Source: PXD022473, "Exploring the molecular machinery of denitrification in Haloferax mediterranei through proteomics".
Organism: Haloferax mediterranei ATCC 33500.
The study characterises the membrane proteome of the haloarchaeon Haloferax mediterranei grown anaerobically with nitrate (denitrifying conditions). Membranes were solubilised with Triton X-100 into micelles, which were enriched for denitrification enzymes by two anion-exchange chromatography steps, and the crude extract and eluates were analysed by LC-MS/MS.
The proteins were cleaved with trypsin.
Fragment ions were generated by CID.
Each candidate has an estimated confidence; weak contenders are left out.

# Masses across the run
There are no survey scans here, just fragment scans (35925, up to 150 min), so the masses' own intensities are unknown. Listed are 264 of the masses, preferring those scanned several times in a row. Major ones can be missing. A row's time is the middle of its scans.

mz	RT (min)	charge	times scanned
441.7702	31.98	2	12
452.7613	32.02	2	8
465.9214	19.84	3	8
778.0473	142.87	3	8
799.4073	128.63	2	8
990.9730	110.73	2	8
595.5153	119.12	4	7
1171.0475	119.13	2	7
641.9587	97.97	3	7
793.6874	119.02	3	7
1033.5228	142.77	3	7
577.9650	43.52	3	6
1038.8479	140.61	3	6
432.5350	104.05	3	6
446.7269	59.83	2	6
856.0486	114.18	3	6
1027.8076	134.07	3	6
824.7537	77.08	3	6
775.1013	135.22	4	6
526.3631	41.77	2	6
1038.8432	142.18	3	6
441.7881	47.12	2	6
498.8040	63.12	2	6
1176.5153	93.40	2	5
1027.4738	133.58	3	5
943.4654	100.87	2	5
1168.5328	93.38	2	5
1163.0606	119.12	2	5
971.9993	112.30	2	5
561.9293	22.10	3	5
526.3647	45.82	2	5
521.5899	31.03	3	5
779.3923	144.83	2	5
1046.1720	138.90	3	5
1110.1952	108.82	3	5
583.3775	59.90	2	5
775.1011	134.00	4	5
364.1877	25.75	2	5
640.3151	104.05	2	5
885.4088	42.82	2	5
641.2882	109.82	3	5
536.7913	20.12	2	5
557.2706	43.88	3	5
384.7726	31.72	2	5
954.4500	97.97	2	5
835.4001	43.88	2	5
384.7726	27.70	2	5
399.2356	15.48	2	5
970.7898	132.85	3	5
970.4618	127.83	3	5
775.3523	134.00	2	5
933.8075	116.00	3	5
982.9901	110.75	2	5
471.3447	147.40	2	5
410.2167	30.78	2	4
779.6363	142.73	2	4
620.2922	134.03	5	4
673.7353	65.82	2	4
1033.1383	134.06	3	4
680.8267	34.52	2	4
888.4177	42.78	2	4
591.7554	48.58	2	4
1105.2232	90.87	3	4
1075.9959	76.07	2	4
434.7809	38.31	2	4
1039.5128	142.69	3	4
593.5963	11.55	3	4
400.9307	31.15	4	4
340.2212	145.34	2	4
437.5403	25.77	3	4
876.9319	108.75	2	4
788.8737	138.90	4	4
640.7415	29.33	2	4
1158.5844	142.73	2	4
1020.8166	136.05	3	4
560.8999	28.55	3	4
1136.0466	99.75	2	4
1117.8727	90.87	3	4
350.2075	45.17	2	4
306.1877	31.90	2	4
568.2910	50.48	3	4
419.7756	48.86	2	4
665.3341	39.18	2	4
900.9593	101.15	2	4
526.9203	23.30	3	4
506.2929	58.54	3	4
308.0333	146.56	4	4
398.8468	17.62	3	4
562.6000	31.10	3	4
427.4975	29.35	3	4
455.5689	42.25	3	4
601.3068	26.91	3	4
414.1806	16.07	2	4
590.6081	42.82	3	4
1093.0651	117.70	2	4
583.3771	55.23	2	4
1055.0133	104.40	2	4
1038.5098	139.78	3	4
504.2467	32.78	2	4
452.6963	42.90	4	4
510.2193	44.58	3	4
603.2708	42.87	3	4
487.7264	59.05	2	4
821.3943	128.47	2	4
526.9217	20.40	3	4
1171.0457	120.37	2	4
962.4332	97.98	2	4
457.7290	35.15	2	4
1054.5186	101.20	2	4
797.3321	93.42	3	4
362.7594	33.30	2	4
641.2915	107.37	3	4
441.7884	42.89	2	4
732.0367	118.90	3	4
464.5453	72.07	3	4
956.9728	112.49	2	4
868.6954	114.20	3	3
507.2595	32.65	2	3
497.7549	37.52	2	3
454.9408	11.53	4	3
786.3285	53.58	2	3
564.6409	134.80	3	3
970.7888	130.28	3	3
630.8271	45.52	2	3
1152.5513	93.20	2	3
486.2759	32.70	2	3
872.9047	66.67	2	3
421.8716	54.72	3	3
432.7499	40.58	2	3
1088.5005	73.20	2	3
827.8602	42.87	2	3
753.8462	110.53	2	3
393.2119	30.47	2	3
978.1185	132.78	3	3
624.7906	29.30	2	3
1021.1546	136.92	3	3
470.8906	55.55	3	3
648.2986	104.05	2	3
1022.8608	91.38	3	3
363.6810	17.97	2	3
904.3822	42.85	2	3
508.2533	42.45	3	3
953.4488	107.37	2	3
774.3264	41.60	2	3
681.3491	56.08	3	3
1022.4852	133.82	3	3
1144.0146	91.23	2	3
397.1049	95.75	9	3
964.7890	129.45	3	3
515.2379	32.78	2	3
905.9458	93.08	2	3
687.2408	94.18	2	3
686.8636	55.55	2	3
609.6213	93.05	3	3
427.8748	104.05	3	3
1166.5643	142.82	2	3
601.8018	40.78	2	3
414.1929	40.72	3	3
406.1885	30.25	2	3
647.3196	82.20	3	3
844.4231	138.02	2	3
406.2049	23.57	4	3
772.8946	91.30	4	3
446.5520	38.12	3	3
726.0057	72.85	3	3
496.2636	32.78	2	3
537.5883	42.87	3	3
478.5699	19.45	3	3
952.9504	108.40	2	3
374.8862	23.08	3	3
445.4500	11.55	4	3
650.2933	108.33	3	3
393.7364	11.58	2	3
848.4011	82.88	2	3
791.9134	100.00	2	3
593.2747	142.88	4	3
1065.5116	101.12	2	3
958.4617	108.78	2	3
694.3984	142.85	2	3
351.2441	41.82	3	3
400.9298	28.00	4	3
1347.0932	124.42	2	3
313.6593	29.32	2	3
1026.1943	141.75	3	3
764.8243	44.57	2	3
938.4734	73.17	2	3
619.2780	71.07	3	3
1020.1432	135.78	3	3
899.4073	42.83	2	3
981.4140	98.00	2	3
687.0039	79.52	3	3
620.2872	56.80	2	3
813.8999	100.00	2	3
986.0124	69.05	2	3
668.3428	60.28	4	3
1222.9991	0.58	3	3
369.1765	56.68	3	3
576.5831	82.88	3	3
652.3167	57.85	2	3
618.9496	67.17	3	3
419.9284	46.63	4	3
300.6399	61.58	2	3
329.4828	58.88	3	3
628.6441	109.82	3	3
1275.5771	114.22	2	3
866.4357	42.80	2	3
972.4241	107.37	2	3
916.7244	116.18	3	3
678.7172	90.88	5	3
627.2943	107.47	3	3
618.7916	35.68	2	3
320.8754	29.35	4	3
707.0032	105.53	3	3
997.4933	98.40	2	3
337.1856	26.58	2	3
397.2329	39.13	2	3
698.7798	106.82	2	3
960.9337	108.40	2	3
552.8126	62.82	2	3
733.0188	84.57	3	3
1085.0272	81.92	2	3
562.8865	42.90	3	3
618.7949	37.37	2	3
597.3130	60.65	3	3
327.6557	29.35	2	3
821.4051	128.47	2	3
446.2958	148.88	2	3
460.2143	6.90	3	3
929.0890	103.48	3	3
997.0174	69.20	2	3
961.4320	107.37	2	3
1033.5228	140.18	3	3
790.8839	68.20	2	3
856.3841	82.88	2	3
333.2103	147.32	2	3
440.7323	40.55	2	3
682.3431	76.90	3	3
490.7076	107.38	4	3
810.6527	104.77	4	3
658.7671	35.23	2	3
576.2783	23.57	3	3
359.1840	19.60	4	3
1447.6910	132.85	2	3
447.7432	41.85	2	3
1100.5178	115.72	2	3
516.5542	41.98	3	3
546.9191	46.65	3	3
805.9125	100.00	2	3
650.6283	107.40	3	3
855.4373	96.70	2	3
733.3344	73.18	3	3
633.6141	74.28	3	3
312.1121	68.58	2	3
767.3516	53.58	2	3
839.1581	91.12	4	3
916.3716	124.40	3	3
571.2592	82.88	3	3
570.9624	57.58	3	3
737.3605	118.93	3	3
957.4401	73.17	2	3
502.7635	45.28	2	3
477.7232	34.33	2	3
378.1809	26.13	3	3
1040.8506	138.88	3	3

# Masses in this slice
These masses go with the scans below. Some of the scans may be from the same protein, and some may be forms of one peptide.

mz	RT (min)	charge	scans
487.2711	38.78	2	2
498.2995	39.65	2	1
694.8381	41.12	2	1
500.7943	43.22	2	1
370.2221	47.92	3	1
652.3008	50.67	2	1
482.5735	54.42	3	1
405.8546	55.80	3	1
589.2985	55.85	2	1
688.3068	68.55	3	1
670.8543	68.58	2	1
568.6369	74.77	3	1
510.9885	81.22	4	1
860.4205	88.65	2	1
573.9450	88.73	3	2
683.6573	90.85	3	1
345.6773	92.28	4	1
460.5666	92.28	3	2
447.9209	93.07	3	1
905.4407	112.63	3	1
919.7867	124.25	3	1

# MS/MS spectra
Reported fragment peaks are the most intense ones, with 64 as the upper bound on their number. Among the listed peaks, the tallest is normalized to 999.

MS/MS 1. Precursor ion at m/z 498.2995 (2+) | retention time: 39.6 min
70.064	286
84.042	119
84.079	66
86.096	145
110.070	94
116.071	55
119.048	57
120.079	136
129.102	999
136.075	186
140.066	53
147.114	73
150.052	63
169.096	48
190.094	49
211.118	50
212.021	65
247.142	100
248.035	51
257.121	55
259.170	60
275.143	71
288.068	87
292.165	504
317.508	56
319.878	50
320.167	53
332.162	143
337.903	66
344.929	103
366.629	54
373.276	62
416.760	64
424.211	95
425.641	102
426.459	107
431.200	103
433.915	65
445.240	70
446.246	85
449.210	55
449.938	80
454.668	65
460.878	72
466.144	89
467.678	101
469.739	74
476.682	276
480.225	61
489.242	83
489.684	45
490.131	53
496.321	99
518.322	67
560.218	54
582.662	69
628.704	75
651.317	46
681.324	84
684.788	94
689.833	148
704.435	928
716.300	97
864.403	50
Interpretation: YKPAYLLK
Confidence: 0.90
What each peak is: 70.064 [immonium P] | 84.079 [immonium K-NH3] | 86.096 [immonium L/I] | 129.102 [y1-H2O] | 136.075 [immonium Y] | 147.114 [y1] | 275.143 [b2-NH3] | 292.165 [b2] | 332.162 [int PAY] | 373.276 [y3] | 416.760 [y7++] | 445.240 [int PAYL] | 704.435 [y6]

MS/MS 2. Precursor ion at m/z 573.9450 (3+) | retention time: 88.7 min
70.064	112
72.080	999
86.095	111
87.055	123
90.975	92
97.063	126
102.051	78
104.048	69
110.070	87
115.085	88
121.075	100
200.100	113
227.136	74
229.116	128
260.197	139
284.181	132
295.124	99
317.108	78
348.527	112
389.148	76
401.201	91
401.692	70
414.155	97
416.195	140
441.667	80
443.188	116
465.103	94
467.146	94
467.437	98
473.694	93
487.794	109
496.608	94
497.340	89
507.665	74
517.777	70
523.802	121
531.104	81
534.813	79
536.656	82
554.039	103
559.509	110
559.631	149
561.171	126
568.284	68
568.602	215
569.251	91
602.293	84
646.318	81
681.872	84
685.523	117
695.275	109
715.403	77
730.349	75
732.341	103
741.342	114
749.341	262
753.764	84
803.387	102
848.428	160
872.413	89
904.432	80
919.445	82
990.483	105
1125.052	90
Interpretation: C[Carbamidomethyl]DLVIEAAVENMDIK
Confidence: 0.90
What each peak is: 72.080 [immonium V] | 86.095 [immonium L/I] | 87.055 [immonium N] | 260.197 [y2] | 389.148 [b3] | 416.195 [y7-NH3++] | 602.293 [y5-H2O] | 730.349 [b6] | 749.341 [y6] | 848.428 [y7] | 872.413 [b8] | 919.445 [y8] | 990.483 [y9]

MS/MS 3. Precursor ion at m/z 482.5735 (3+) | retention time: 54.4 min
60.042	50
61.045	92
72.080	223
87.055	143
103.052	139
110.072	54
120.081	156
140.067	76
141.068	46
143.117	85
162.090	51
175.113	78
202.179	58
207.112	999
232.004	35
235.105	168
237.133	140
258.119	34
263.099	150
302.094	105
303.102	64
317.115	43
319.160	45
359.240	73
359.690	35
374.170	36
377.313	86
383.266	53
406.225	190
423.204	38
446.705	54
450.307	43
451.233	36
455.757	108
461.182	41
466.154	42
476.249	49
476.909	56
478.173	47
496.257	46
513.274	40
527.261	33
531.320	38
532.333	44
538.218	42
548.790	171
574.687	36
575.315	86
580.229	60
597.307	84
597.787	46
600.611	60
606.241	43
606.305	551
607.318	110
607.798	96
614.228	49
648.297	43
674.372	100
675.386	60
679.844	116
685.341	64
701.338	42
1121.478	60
Interpretation: SFDADVHVTDAIR
Confidence: 0.99
What each peak is: 72.080 [immonium V] | 110.072 [immonium H] | 120.081 [immonium F] | 207.112 [a2] | 235.105 [b2] | 237.133 [int VH] | 359.240 [y3] | 406.225 [y7++] | 451.233 [int DVHV] | 455.757 [y8++] | 513.274 [y9++] | 548.790 [y10++] | 575.315 [y5] | 597.307 [y11-H2O++] | 597.787 [y11-NH3++] | 606.305 [y11++] | 674.372 [y6] | 679.844 [y12++]

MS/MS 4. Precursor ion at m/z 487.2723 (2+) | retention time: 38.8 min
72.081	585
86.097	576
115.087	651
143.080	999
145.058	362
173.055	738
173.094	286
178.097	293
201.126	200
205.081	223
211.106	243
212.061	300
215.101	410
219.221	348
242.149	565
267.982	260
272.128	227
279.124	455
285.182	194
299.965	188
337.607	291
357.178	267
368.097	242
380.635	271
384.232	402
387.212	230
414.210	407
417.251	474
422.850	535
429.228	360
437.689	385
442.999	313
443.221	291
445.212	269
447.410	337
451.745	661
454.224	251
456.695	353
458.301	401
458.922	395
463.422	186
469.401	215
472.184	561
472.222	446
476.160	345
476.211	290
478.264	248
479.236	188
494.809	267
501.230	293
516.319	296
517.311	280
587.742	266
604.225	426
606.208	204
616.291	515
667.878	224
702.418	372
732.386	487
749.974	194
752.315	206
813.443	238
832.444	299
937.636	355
Interpretation: AAVDTVLER
Confidence: 0.98
What each peak is: 72.081 [immonium V] | 86.097 [immonium L/I] | 115.087 [a2] | 143.080 [b2] | 242.149 [b3] | 357.178 [b4] | 417.251 [y3] | 451.745 [y8++] | 478.264 [precursor-H2O++] | 516.319 [y4] | 732.386 [y6] | 813.443 [y7-H2O]

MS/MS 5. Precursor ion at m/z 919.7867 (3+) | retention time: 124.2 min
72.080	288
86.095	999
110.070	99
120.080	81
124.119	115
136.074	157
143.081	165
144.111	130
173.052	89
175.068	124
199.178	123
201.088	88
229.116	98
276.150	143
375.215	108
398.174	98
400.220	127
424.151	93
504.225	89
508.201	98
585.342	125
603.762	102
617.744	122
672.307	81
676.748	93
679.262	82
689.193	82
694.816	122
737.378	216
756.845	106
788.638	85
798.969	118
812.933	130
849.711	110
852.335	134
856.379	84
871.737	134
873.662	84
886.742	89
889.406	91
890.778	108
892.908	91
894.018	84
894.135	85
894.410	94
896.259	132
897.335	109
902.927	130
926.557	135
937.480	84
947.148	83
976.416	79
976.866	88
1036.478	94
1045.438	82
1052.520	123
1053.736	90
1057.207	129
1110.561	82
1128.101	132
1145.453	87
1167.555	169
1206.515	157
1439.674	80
Interpretation: DLK[Carbamyl]DEYVENGLSAIDDSLSQFVEK
Confidence: 0.35
What each peak is: 72.080 [immonium V] | 86.095 [immonium L/I] | 120.080 [immonium F] | 136.074 [immonium Y] | 229.116 [b2] | 276.150 [y2] | 375.215 [y3] | 400.220 [b3] | 603.762 [b10++] | 694.816 [b12-H2O++] | 737.378 [y6] | 937.480 [y8] | 1052.520 [y9] | 1167.555 [y10] | 1206.515 [b10]

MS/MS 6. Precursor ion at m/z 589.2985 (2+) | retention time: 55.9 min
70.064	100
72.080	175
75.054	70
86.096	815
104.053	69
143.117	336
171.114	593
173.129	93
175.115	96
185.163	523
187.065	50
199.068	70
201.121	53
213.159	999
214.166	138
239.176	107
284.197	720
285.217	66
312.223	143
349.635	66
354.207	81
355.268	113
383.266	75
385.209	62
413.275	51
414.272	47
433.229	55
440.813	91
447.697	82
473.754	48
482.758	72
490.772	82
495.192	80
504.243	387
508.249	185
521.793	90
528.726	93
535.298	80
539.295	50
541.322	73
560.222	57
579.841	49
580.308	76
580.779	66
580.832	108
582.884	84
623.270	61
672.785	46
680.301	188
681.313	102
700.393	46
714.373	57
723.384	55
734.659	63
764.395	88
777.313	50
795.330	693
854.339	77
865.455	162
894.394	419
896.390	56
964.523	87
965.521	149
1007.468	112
Interpretation: GILVDGDEGFR
Confidence: 0.99
What each peak is: 72.080 [immonium V] | 86.096 [immonium L/I] | 143.117 [a2] | 171.114 [b2] | 284.197 [b3] | 355.268 [a4] | 383.266 [b4] | 385.209 [int LVDG] | 447.697 [y8++] | 504.243 [y9++] | 508.249 [y4] | 580.779 [precursor-NH3++] | 623.270 [y5] | 680.301 [y6] | 777.313 [y7-H2O] | 795.330 [y7] | 894.394 [y8] | 1007.468 [y9]
Probable co-eluting peptide: VLVTGATGFVGR, charge 2, m/z 588.84; its peaks: 213.159 [b2] | 413.275 [b4] | 535.298 [y5] | 865.455 [y9] | 964.523 [y10]

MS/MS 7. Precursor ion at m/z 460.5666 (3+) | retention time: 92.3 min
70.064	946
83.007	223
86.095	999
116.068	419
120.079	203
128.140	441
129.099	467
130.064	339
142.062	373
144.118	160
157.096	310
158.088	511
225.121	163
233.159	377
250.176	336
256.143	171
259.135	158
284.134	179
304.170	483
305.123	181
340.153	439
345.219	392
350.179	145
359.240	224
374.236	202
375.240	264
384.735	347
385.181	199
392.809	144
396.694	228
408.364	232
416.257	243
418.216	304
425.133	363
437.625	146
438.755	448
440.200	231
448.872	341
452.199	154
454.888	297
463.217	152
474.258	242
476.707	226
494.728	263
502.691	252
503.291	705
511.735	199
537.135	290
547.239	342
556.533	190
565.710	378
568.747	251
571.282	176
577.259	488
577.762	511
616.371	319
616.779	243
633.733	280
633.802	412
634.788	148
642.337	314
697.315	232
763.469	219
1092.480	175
Interpretation: ILMPWLNEGIR and a calcium ion in place of two protons (+37.947 Da), position not fixed by the fragments
Confidence: 0.50
What each peak is: 70.064 [immonium P] | 86.095 [immonium L/I] | 305.123 [y5-NH3++] | 345.219 [y3] | 454.888 [precursor-NH3+++] | 463.217 [y7++] | 511.735 [y8++] | 568.747 [y9-NH3++] | 577.259 [y9++] | 577.762 [y9++ isotope] | 633.802 [y10++] | 1092.480 [b9]

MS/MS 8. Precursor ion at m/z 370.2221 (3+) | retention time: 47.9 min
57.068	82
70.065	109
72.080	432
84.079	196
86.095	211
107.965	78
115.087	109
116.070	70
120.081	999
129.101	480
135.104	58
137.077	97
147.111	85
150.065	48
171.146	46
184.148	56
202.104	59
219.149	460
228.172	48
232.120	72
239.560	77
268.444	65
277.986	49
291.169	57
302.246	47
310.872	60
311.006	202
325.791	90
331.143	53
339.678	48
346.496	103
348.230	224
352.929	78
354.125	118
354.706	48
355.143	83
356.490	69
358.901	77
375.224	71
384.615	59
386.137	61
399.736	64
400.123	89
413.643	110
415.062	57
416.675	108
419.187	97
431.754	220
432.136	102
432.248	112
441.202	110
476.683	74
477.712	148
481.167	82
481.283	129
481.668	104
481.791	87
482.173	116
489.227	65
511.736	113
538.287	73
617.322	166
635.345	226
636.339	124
Interpretation: FVVKPYLDK
Confidence: 0.90
What each peak is: 70.065 [immonium P] | 72.080 [immonium V] | 86.095 [immonium L/I] | 120.081 [immonium F] | 129.101 [y1-H2O] | 147.111 [y1] | 219.149 [a2] | 375.224 [y3] | 431.754 [y7++] | 481.283 [y8++] | 538.287 [y4] | 617.322 [y5-H2O] | 635.345 [y5]

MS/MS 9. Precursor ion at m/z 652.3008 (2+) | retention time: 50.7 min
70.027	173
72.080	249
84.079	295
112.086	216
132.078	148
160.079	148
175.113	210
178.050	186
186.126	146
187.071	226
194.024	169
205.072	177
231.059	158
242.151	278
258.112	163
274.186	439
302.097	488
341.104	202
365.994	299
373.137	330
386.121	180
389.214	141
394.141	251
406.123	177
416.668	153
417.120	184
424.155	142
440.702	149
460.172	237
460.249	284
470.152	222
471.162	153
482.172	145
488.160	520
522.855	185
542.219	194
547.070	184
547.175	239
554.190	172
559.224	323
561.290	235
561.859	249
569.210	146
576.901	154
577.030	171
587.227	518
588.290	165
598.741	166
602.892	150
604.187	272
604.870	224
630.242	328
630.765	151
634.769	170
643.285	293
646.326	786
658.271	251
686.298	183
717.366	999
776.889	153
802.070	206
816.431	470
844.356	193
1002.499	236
Interpretation: ADDGEVAWADVR
Confidence: 0.99
What each peak is: 72.080 [immonium V] | 112.086 [immonium R-NH3] | 187.071 [b2] | 231.059 [int DD] | 274.186 [y2] | 302.097 [b3] | 341.104 [b4-H2O] | 389.214 [y3] | 417.120 [int DDGE] | 460.249 [y4] | 470.152 [b5-H2O] | 488.160 [b5] | 569.210 [b6-H2O] | 587.227 [b6] | 643.285 [precursor-H2O++] | 646.326 [y5] | 658.271 [b7] | 717.366 [y6] | 816.431 [y7] | 844.356 [b8] | 1002.499 [y9]

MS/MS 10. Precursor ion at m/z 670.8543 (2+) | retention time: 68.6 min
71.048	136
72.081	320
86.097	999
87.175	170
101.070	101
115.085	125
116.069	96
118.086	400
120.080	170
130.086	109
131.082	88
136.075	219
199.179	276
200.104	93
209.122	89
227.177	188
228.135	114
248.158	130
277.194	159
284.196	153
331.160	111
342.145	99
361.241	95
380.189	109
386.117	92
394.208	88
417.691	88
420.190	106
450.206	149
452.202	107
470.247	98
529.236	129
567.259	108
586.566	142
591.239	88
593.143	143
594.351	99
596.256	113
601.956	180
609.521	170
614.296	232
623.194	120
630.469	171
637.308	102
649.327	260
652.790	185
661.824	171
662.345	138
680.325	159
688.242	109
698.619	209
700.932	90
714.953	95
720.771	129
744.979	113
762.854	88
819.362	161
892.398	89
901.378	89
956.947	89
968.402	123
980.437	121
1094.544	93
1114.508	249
Interpretation: ILGTTDLEDLTK + a sodium ion in place of a proton (+21.982 Da) (site open)
Confidence: 0.30
What each peak is: 86.097 [immonium L/I] | 130.086 [y1-NH3] | 199.179 [a2] | 227.177 [b2] | 248.158 [y2] | 284.196 [b3] | 361.241 [y3] | 614.296 [y11++] | 662.345 [precursor-NH3++] | 980.437 [b9] | 1114.508 [y10]

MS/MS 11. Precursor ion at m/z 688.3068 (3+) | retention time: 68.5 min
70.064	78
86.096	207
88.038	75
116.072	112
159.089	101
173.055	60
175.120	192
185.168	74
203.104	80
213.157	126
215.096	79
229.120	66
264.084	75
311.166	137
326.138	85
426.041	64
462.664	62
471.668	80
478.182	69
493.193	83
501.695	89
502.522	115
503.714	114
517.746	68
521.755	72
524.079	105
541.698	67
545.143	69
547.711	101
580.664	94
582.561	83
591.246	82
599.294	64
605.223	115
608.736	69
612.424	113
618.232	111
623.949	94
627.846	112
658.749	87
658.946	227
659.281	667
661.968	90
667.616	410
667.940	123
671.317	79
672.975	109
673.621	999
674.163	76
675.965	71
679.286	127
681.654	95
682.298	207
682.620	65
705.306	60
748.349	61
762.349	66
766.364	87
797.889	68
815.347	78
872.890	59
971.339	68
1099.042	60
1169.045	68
Interpretation: no peptide assigned

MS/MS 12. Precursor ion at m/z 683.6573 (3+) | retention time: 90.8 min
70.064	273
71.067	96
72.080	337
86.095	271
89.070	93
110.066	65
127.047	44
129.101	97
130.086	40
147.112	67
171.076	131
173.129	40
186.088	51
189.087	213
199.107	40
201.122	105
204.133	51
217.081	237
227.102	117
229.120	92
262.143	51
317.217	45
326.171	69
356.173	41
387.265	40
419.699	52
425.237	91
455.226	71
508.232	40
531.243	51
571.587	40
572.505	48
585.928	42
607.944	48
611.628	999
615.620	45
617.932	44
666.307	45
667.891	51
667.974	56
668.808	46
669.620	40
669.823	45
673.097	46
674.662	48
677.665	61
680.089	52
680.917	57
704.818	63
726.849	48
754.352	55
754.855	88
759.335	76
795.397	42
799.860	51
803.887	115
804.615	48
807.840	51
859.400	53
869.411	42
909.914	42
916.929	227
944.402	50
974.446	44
Interpretation: TDPEVVEFAHEFSEDLGK
Confidence: 0.99
What each peak is: 70.064 [immonium P] | 72.080 [immonium V] | 86.095 [immonium L/I] | 129.101 [y1-H2O] | 130.086 [y1-NH3] | 147.112 [y1] | 189.087 [a2] | 204.133 [y2] | 217.081 [b2] | 317.217 [y3] | 326.171 [int PEV] | 425.237 [int PEVV] | 531.243 [y9++] | 611.628 [y16+++] | 704.818 [y12++] | 754.352 [y13++] | 754.855 [y13++ isotope] | 803.887 [y14++] | 859.400 [y15-H2O++] | 916.929 [y16++] | 974.446 [y17++]

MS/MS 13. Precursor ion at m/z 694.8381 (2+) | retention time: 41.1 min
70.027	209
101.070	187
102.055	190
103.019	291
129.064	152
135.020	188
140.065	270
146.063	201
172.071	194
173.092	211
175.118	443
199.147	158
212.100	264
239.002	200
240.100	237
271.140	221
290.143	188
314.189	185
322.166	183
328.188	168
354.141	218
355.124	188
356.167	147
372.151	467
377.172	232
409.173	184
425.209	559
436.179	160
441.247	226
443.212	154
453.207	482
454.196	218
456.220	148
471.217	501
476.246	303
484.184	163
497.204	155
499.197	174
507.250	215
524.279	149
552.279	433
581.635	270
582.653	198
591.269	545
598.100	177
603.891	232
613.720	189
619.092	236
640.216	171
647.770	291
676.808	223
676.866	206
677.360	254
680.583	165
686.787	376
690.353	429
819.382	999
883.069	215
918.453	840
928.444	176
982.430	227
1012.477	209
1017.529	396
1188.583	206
Interpretation: EAGNVVEVDVSDR
Confidence: 0.99
What each peak is: 101.070 [int AG-CO] | 102.055 [a1] | 129.064 [int AG] | 172.071 [int GN] | 173.092 [a2] | 175.118 [y1] | 240.100 [b3-H2O] | 271.140 [int GNV] | 290.143 [y2] | 328.188 [int VVE] | 354.141 [b4-H2O] | 355.124 [b4-NH3] | 372.151 [b4] | 377.172 [y3] | 443.212 [int VEVD] | 453.207 [b5-H2O] | 454.196 [b5-NH3] | 471.217 [b5] | 476.246 [y4] | 552.279 [b6-H2O] | 591.269 [y5] | 690.353 [y6] | 819.382 [y7] | 918.453 [y8] | 1012.477 [b10] | 1017.529 [y9] | 1188.583 [y11]

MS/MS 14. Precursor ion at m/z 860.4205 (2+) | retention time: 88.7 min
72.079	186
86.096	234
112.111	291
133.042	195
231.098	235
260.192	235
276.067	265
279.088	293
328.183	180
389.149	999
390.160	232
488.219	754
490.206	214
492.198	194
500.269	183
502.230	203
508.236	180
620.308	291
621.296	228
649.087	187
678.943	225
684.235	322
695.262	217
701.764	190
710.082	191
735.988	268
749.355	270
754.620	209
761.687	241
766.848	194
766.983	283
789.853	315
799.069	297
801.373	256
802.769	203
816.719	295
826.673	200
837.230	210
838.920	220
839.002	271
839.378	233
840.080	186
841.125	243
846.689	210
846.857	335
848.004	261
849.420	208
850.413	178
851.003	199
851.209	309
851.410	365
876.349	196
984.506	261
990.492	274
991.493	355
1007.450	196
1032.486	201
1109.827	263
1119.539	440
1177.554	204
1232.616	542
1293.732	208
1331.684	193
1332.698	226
The same neutral mass as scan 2, at another charge and at about the same time. The peaks in common include scan 2's b3, y2, y6 and y9.
Interpretation: C[Carbamidomethyl]DLVIEAAVENMDIK
Confidence: 0.99
What each peak is: 72.079 [immonium V] | 86.096 [immonium L/I] | 133.042 [a1] | 260.192 [y2] | 276.067 [b2] | 389.149 [b3] | 488.219 [b4] | 620.308 [y5] | 749.355 [y6] | 801.373 [b7] | 851.410 [precursor-H2O++] | 990.492 [y9] | 1119.539 [y10] | 1232.616 [y11] | 1331.684 [y12] | 1332.698 [y12 isotope]

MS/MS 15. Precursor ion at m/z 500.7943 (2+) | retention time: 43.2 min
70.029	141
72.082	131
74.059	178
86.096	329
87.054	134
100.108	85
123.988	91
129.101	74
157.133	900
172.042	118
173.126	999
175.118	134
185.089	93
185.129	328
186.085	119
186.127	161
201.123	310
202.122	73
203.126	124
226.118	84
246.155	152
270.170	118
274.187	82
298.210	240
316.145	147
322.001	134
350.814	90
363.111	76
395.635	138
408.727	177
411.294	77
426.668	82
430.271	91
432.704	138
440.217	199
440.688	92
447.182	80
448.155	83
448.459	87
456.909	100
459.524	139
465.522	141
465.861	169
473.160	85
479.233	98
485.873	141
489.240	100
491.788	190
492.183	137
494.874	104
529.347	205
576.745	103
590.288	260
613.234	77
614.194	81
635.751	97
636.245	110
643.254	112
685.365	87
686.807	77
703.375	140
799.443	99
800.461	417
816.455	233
Interpretation: TVDGVVLAAR
Confidence: 0.85
Also possible: AILLTGAGER [0.05]
What each peak is under the best match: 72.082 [immonium V] | 74.059 [a1] | 86.096 [immonium L/I] | 173.126 [a2] | 175.118 [y1] | 201.123 [b2] | 246.155 [y2] | 316.145 [b3] | 430.271 [y4] | 491.788 [precursor-H2O++] | 529.347 [y5] | 800.461 [y8]

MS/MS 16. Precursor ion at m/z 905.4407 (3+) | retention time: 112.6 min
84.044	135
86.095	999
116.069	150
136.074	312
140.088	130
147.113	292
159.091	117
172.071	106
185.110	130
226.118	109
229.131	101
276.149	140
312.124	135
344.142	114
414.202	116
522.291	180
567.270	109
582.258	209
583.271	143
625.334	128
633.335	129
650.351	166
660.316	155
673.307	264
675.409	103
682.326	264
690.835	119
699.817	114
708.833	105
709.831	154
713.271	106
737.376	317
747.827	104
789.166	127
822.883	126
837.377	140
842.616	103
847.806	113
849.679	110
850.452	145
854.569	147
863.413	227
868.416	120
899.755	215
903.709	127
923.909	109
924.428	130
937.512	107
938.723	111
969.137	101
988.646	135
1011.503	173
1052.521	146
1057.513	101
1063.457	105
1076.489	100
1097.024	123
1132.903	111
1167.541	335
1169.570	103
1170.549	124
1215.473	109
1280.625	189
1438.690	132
Interpretation: DLKDEYVENGLSAIDDSLSQFVEK
Confidence: 0.99
What each peak is: 84.044 [immonium E-H2O] | 86.095 [immonium L/I] | 136.074 [immonium Y] | 147.113 [y1] | 172.071 [int NG] | 344.142 [int IDD] | 522.291 [y4] | 582.258 [b10++] | 583.271 [b5-H2O] | 633.335 [y5-NH3] | 650.351 [y5] | 673.307 [b12-H2O++] | 682.326 [b12++] | 708.833 [b13-H2O++] | 737.376 [y6] | 822.883 [b15-H2O++] | 850.452 [y7] | 863.413 [b7] | 899.755 [precursor-NH3+++] | 923.909 [b17-H2O++] | 924.428 [b17-NH3++] | 937.512 [y8] | 1052.521 [y9] | 1057.513 [y19++] | 1097.024 [b20++] | 1167.541 [y10] | 1170.549 [b21++] | 1280.625 [y11] | 1438.690 [y13]

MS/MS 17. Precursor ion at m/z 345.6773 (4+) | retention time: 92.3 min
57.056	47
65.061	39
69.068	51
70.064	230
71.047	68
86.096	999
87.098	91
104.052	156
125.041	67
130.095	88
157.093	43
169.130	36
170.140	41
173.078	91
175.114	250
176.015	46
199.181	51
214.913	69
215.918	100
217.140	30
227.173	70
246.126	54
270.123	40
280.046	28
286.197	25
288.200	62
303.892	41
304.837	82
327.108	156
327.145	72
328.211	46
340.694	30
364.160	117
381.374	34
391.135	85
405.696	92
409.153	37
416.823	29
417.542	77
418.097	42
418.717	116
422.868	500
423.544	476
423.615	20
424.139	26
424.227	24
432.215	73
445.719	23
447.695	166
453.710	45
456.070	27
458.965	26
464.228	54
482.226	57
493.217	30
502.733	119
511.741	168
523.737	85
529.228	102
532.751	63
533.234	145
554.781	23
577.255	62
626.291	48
Interpretation: none found

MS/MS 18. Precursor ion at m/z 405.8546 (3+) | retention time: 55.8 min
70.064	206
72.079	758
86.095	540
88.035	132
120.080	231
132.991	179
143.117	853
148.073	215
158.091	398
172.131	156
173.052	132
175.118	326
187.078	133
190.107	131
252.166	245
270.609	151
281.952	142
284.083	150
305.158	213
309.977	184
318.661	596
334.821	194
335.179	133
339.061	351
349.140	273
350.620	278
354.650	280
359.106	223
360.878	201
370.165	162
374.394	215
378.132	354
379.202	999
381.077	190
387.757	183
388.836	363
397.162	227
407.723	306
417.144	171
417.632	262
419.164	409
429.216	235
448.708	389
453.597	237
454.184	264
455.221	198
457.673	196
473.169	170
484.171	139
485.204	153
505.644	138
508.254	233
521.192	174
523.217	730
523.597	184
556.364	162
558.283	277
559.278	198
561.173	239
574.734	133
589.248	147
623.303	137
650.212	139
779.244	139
Interpretation: GILVDGDEGFR, carrying a potassium ion in place of a proton (+37.956 Da) at an undetermined site
Confidence: 0.90
What each peak is: 72.079 [immonium V] | 86.095 [immonium L/I] | 120.080 [immonium F] | 143.117 [a2] | 158.091 [y1-NH3] | 175.118 [y1] | 190.107 [y3++] | 305.158 [y2-NH3] | 379.202 [y3] | 417.144 [y7++] | 457.673 [y8-H2O++] | 508.254 [y4] | 523.217 [y9++]

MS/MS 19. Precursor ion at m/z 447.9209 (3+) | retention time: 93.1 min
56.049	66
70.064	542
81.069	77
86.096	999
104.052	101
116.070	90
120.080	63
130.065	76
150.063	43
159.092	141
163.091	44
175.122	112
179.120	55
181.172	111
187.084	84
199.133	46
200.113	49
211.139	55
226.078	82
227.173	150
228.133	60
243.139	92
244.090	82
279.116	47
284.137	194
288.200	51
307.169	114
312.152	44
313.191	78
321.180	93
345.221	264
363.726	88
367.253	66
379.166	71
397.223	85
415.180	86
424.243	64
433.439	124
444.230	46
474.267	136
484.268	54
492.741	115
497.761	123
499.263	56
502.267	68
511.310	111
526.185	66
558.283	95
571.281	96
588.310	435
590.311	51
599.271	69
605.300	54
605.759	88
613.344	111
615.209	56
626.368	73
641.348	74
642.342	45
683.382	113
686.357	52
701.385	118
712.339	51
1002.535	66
Interpretation: ILMPWLNEGIR
Confidence: 0.90
What each peak is: 70.064 [immonium P] | 86.096 [immonium L/I] | 104.052 [immonium M] | 159.092 [immonium W] | 175.122 [y1] | 227.173 [b2] | 228.133 [int LN] | 244.090 [int NE] | 284.137 [int PW] | 288.200 [y2] | 345.221 [y3] | 397.223 [int PWL] | 415.180 [int MPW] | 444.230 [y7++] | 474.267 [y4] | 558.283 [y9++] | 571.281 [y5-NH3] | 588.310 [y5] | 613.344 [a5] | 641.348 [b5] | 683.382 [y6-H2O] | 701.385 [y6]

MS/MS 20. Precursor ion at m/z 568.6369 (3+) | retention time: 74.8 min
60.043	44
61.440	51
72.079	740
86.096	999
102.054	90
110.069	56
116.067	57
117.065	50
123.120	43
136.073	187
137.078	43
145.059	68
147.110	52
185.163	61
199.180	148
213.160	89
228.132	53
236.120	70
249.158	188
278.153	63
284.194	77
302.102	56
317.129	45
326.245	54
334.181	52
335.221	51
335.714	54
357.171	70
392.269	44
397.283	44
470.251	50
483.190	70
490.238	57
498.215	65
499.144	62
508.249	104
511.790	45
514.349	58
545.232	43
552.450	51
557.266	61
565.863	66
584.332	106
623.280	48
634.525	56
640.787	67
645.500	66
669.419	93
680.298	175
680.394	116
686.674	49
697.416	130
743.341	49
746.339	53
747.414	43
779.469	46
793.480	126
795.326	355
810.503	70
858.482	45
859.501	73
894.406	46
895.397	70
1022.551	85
Compared with scan 6, this peptide measures about 526.31 Da heavier. The peaks in common include that scan's y4, y5, y6, y7 and y8. Moved by the same mass: that scan's b2 to 697.416 (b6 here), b3 to 810.503 (b7 here).
Interpretation: LIEK[Carbamyl]GILVDGDEGFR
Confidence: 0.50
Also possible: [Carbamyl]-LIEKGILVDGDEGFR [0.35]
What each peak is under the best match: 72.079 [immonium V] | 86.096 [immonium L/I] | 102.054 [immonium E] | 185.163 [int LV-CO] | 199.180 [a2] | 213.160 [int LV] | 284.194 [int GIL] | 326.245 [int ILV] | 490.238 [y4-H2O] | 508.249 [y4] | 584.332 [b5] | 623.280 [y5] | 680.298 [y6] | 680.394 [b6-NH3] | 697.416 [b6] | 793.480 [b7-NH3] | 795.326 [y7] | 810.503 [b7] | 894.406 [y8]

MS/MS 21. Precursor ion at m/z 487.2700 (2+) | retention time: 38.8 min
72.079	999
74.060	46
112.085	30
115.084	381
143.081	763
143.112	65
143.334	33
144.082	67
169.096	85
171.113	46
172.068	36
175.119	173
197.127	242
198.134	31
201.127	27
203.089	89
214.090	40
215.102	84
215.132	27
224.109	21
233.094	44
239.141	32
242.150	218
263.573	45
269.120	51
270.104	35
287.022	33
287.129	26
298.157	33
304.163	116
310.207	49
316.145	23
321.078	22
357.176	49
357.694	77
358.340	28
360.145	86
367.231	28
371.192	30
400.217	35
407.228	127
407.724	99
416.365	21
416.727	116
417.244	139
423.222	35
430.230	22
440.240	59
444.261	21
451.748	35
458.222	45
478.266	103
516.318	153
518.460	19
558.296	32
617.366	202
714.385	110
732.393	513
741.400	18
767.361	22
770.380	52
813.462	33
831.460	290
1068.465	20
The same precursor as scan 4 and at about the same time. Recurring here: that scan's b2, b3, b4, y3, y4, y6 and y8++.
Interpretation: AAVDTVLER
Confidence: 0.99
What each peak is: 72.079 [immonium V] | 74.060 [immonium T] | 143.081 [b2] | 171.113 [int AV] | 175.119 [y1] | 215.102 [int VD] | 242.150 [b3] | 304.163 [y2] | 357.176 [b4] | 357.694 [y6-H2O++] | 400.217 [y3-NH3] | 407.228 [y7-H2O++] | 407.724 [y7-NH3++] | 417.244 [y3] | 430.230 [a5] | 451.748 [y8++] | 458.222 [b5] | 478.266 [precursor-H2O++] | 516.318 [y4] | 617.366 [y5] | 714.385 [y6-H2O] | 732.393 [y6] | 813.462 [y7-H2O] | 831.460 [y7]

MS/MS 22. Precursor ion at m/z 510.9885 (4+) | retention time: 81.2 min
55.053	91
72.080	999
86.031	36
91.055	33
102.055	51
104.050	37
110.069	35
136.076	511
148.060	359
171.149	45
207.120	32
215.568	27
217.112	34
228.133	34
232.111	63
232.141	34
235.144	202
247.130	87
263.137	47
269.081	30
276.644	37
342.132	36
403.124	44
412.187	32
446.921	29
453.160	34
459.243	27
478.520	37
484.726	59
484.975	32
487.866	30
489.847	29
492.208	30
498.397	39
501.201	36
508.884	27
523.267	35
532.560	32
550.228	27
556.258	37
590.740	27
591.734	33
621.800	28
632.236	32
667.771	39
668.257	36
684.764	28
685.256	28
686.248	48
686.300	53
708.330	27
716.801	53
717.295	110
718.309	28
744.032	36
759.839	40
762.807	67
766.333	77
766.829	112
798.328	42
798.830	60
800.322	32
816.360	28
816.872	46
Interpretation: unknown

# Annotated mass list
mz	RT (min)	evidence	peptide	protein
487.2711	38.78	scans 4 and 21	AAVDTVLER	DUF106 domain-containing protein (I3R7I1)
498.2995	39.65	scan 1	YKPAYLLK	hbd1
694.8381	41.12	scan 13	EAGNVVEVDVSDR	hisS
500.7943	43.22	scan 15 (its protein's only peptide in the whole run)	TVDGVVLAAR	psmA (rests on one peptide)
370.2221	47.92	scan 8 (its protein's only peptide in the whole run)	FVVKPYLDK	FsxA (A0A059TNU5) (rests on one peptide)
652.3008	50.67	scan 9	ADDGEVAWADVR	DUF106 domain-containing protein (I3R7I1)
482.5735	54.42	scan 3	SFDADVHVTDAIR	hisS
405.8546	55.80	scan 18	GILVDGDEGFR plus a potassium ion in place of a proton (+37.956 Da), site not determined	DUF106 domain-containing protein (I3R7I1)
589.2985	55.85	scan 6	GILVDGDEGFR	DUF106 domain-containing protein (I3R7I1)
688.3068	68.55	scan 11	unknown	-
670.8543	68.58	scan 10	ILGTTDLEDLTK plus a sodium ion in place of a proton (+21.982 Da), site not determined (only a guess)	hbd1, if the peptide is right
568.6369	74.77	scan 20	LIEK[Carbamyl]GILVDGDEGFR (site uncertain)	DUF106 domain-containing protein (I3R7I1)
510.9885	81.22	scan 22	unknown	-
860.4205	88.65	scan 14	C[Carbamidomethyl]DLVIEAAVENMDIK	hbd1
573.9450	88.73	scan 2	C[Carbamidomethyl]DLVIEAAVENMDIK	hbd1
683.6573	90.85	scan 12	TDPEVVEFAHEFSEDLGK	hbd1
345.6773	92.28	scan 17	unknown	-
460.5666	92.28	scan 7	ILMPWLNEGIR with a calcium ion in place of two protons (+37.947 Da) (unlocalised) (uncertain)	hbd1, if the peptide is right
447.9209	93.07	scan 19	ILMPWLNEGIR	hbd1
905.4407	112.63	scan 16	DLKDEYVENGLSAIDDSLSQFVEK	hbd1
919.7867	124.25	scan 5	DLK[Carbamyl]DEYVENGLSAIDDSLSQFVEK (only a guess)	hbd1, if the peptide is right

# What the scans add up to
- Scans 1, 2, 12, 14, 16 and 19: 5 peptides of 3-hydroxyacyl-CoA dehydrogenase (hbd1, I3R4Q6). These scans cover residues 37-60, 87-101, 163-180, 196-206 and 259-266 of its 286 residues. Scans 5, 7 and 10 may belong here too.
- Scans 3 and 13: 2 peptides of Histidine--tRNA ligase (hisS, I3R5X3). These scans cover residues 172-184 and 358-370 of its 431 residues.
- Scans 4, 6, 9, 18, 20 and 21: 4 peptides of DUF106 domain-containing protein (HFX_2509, I3R7I1). These scans cover residues 20-40 and 51-65 of its 305 residues.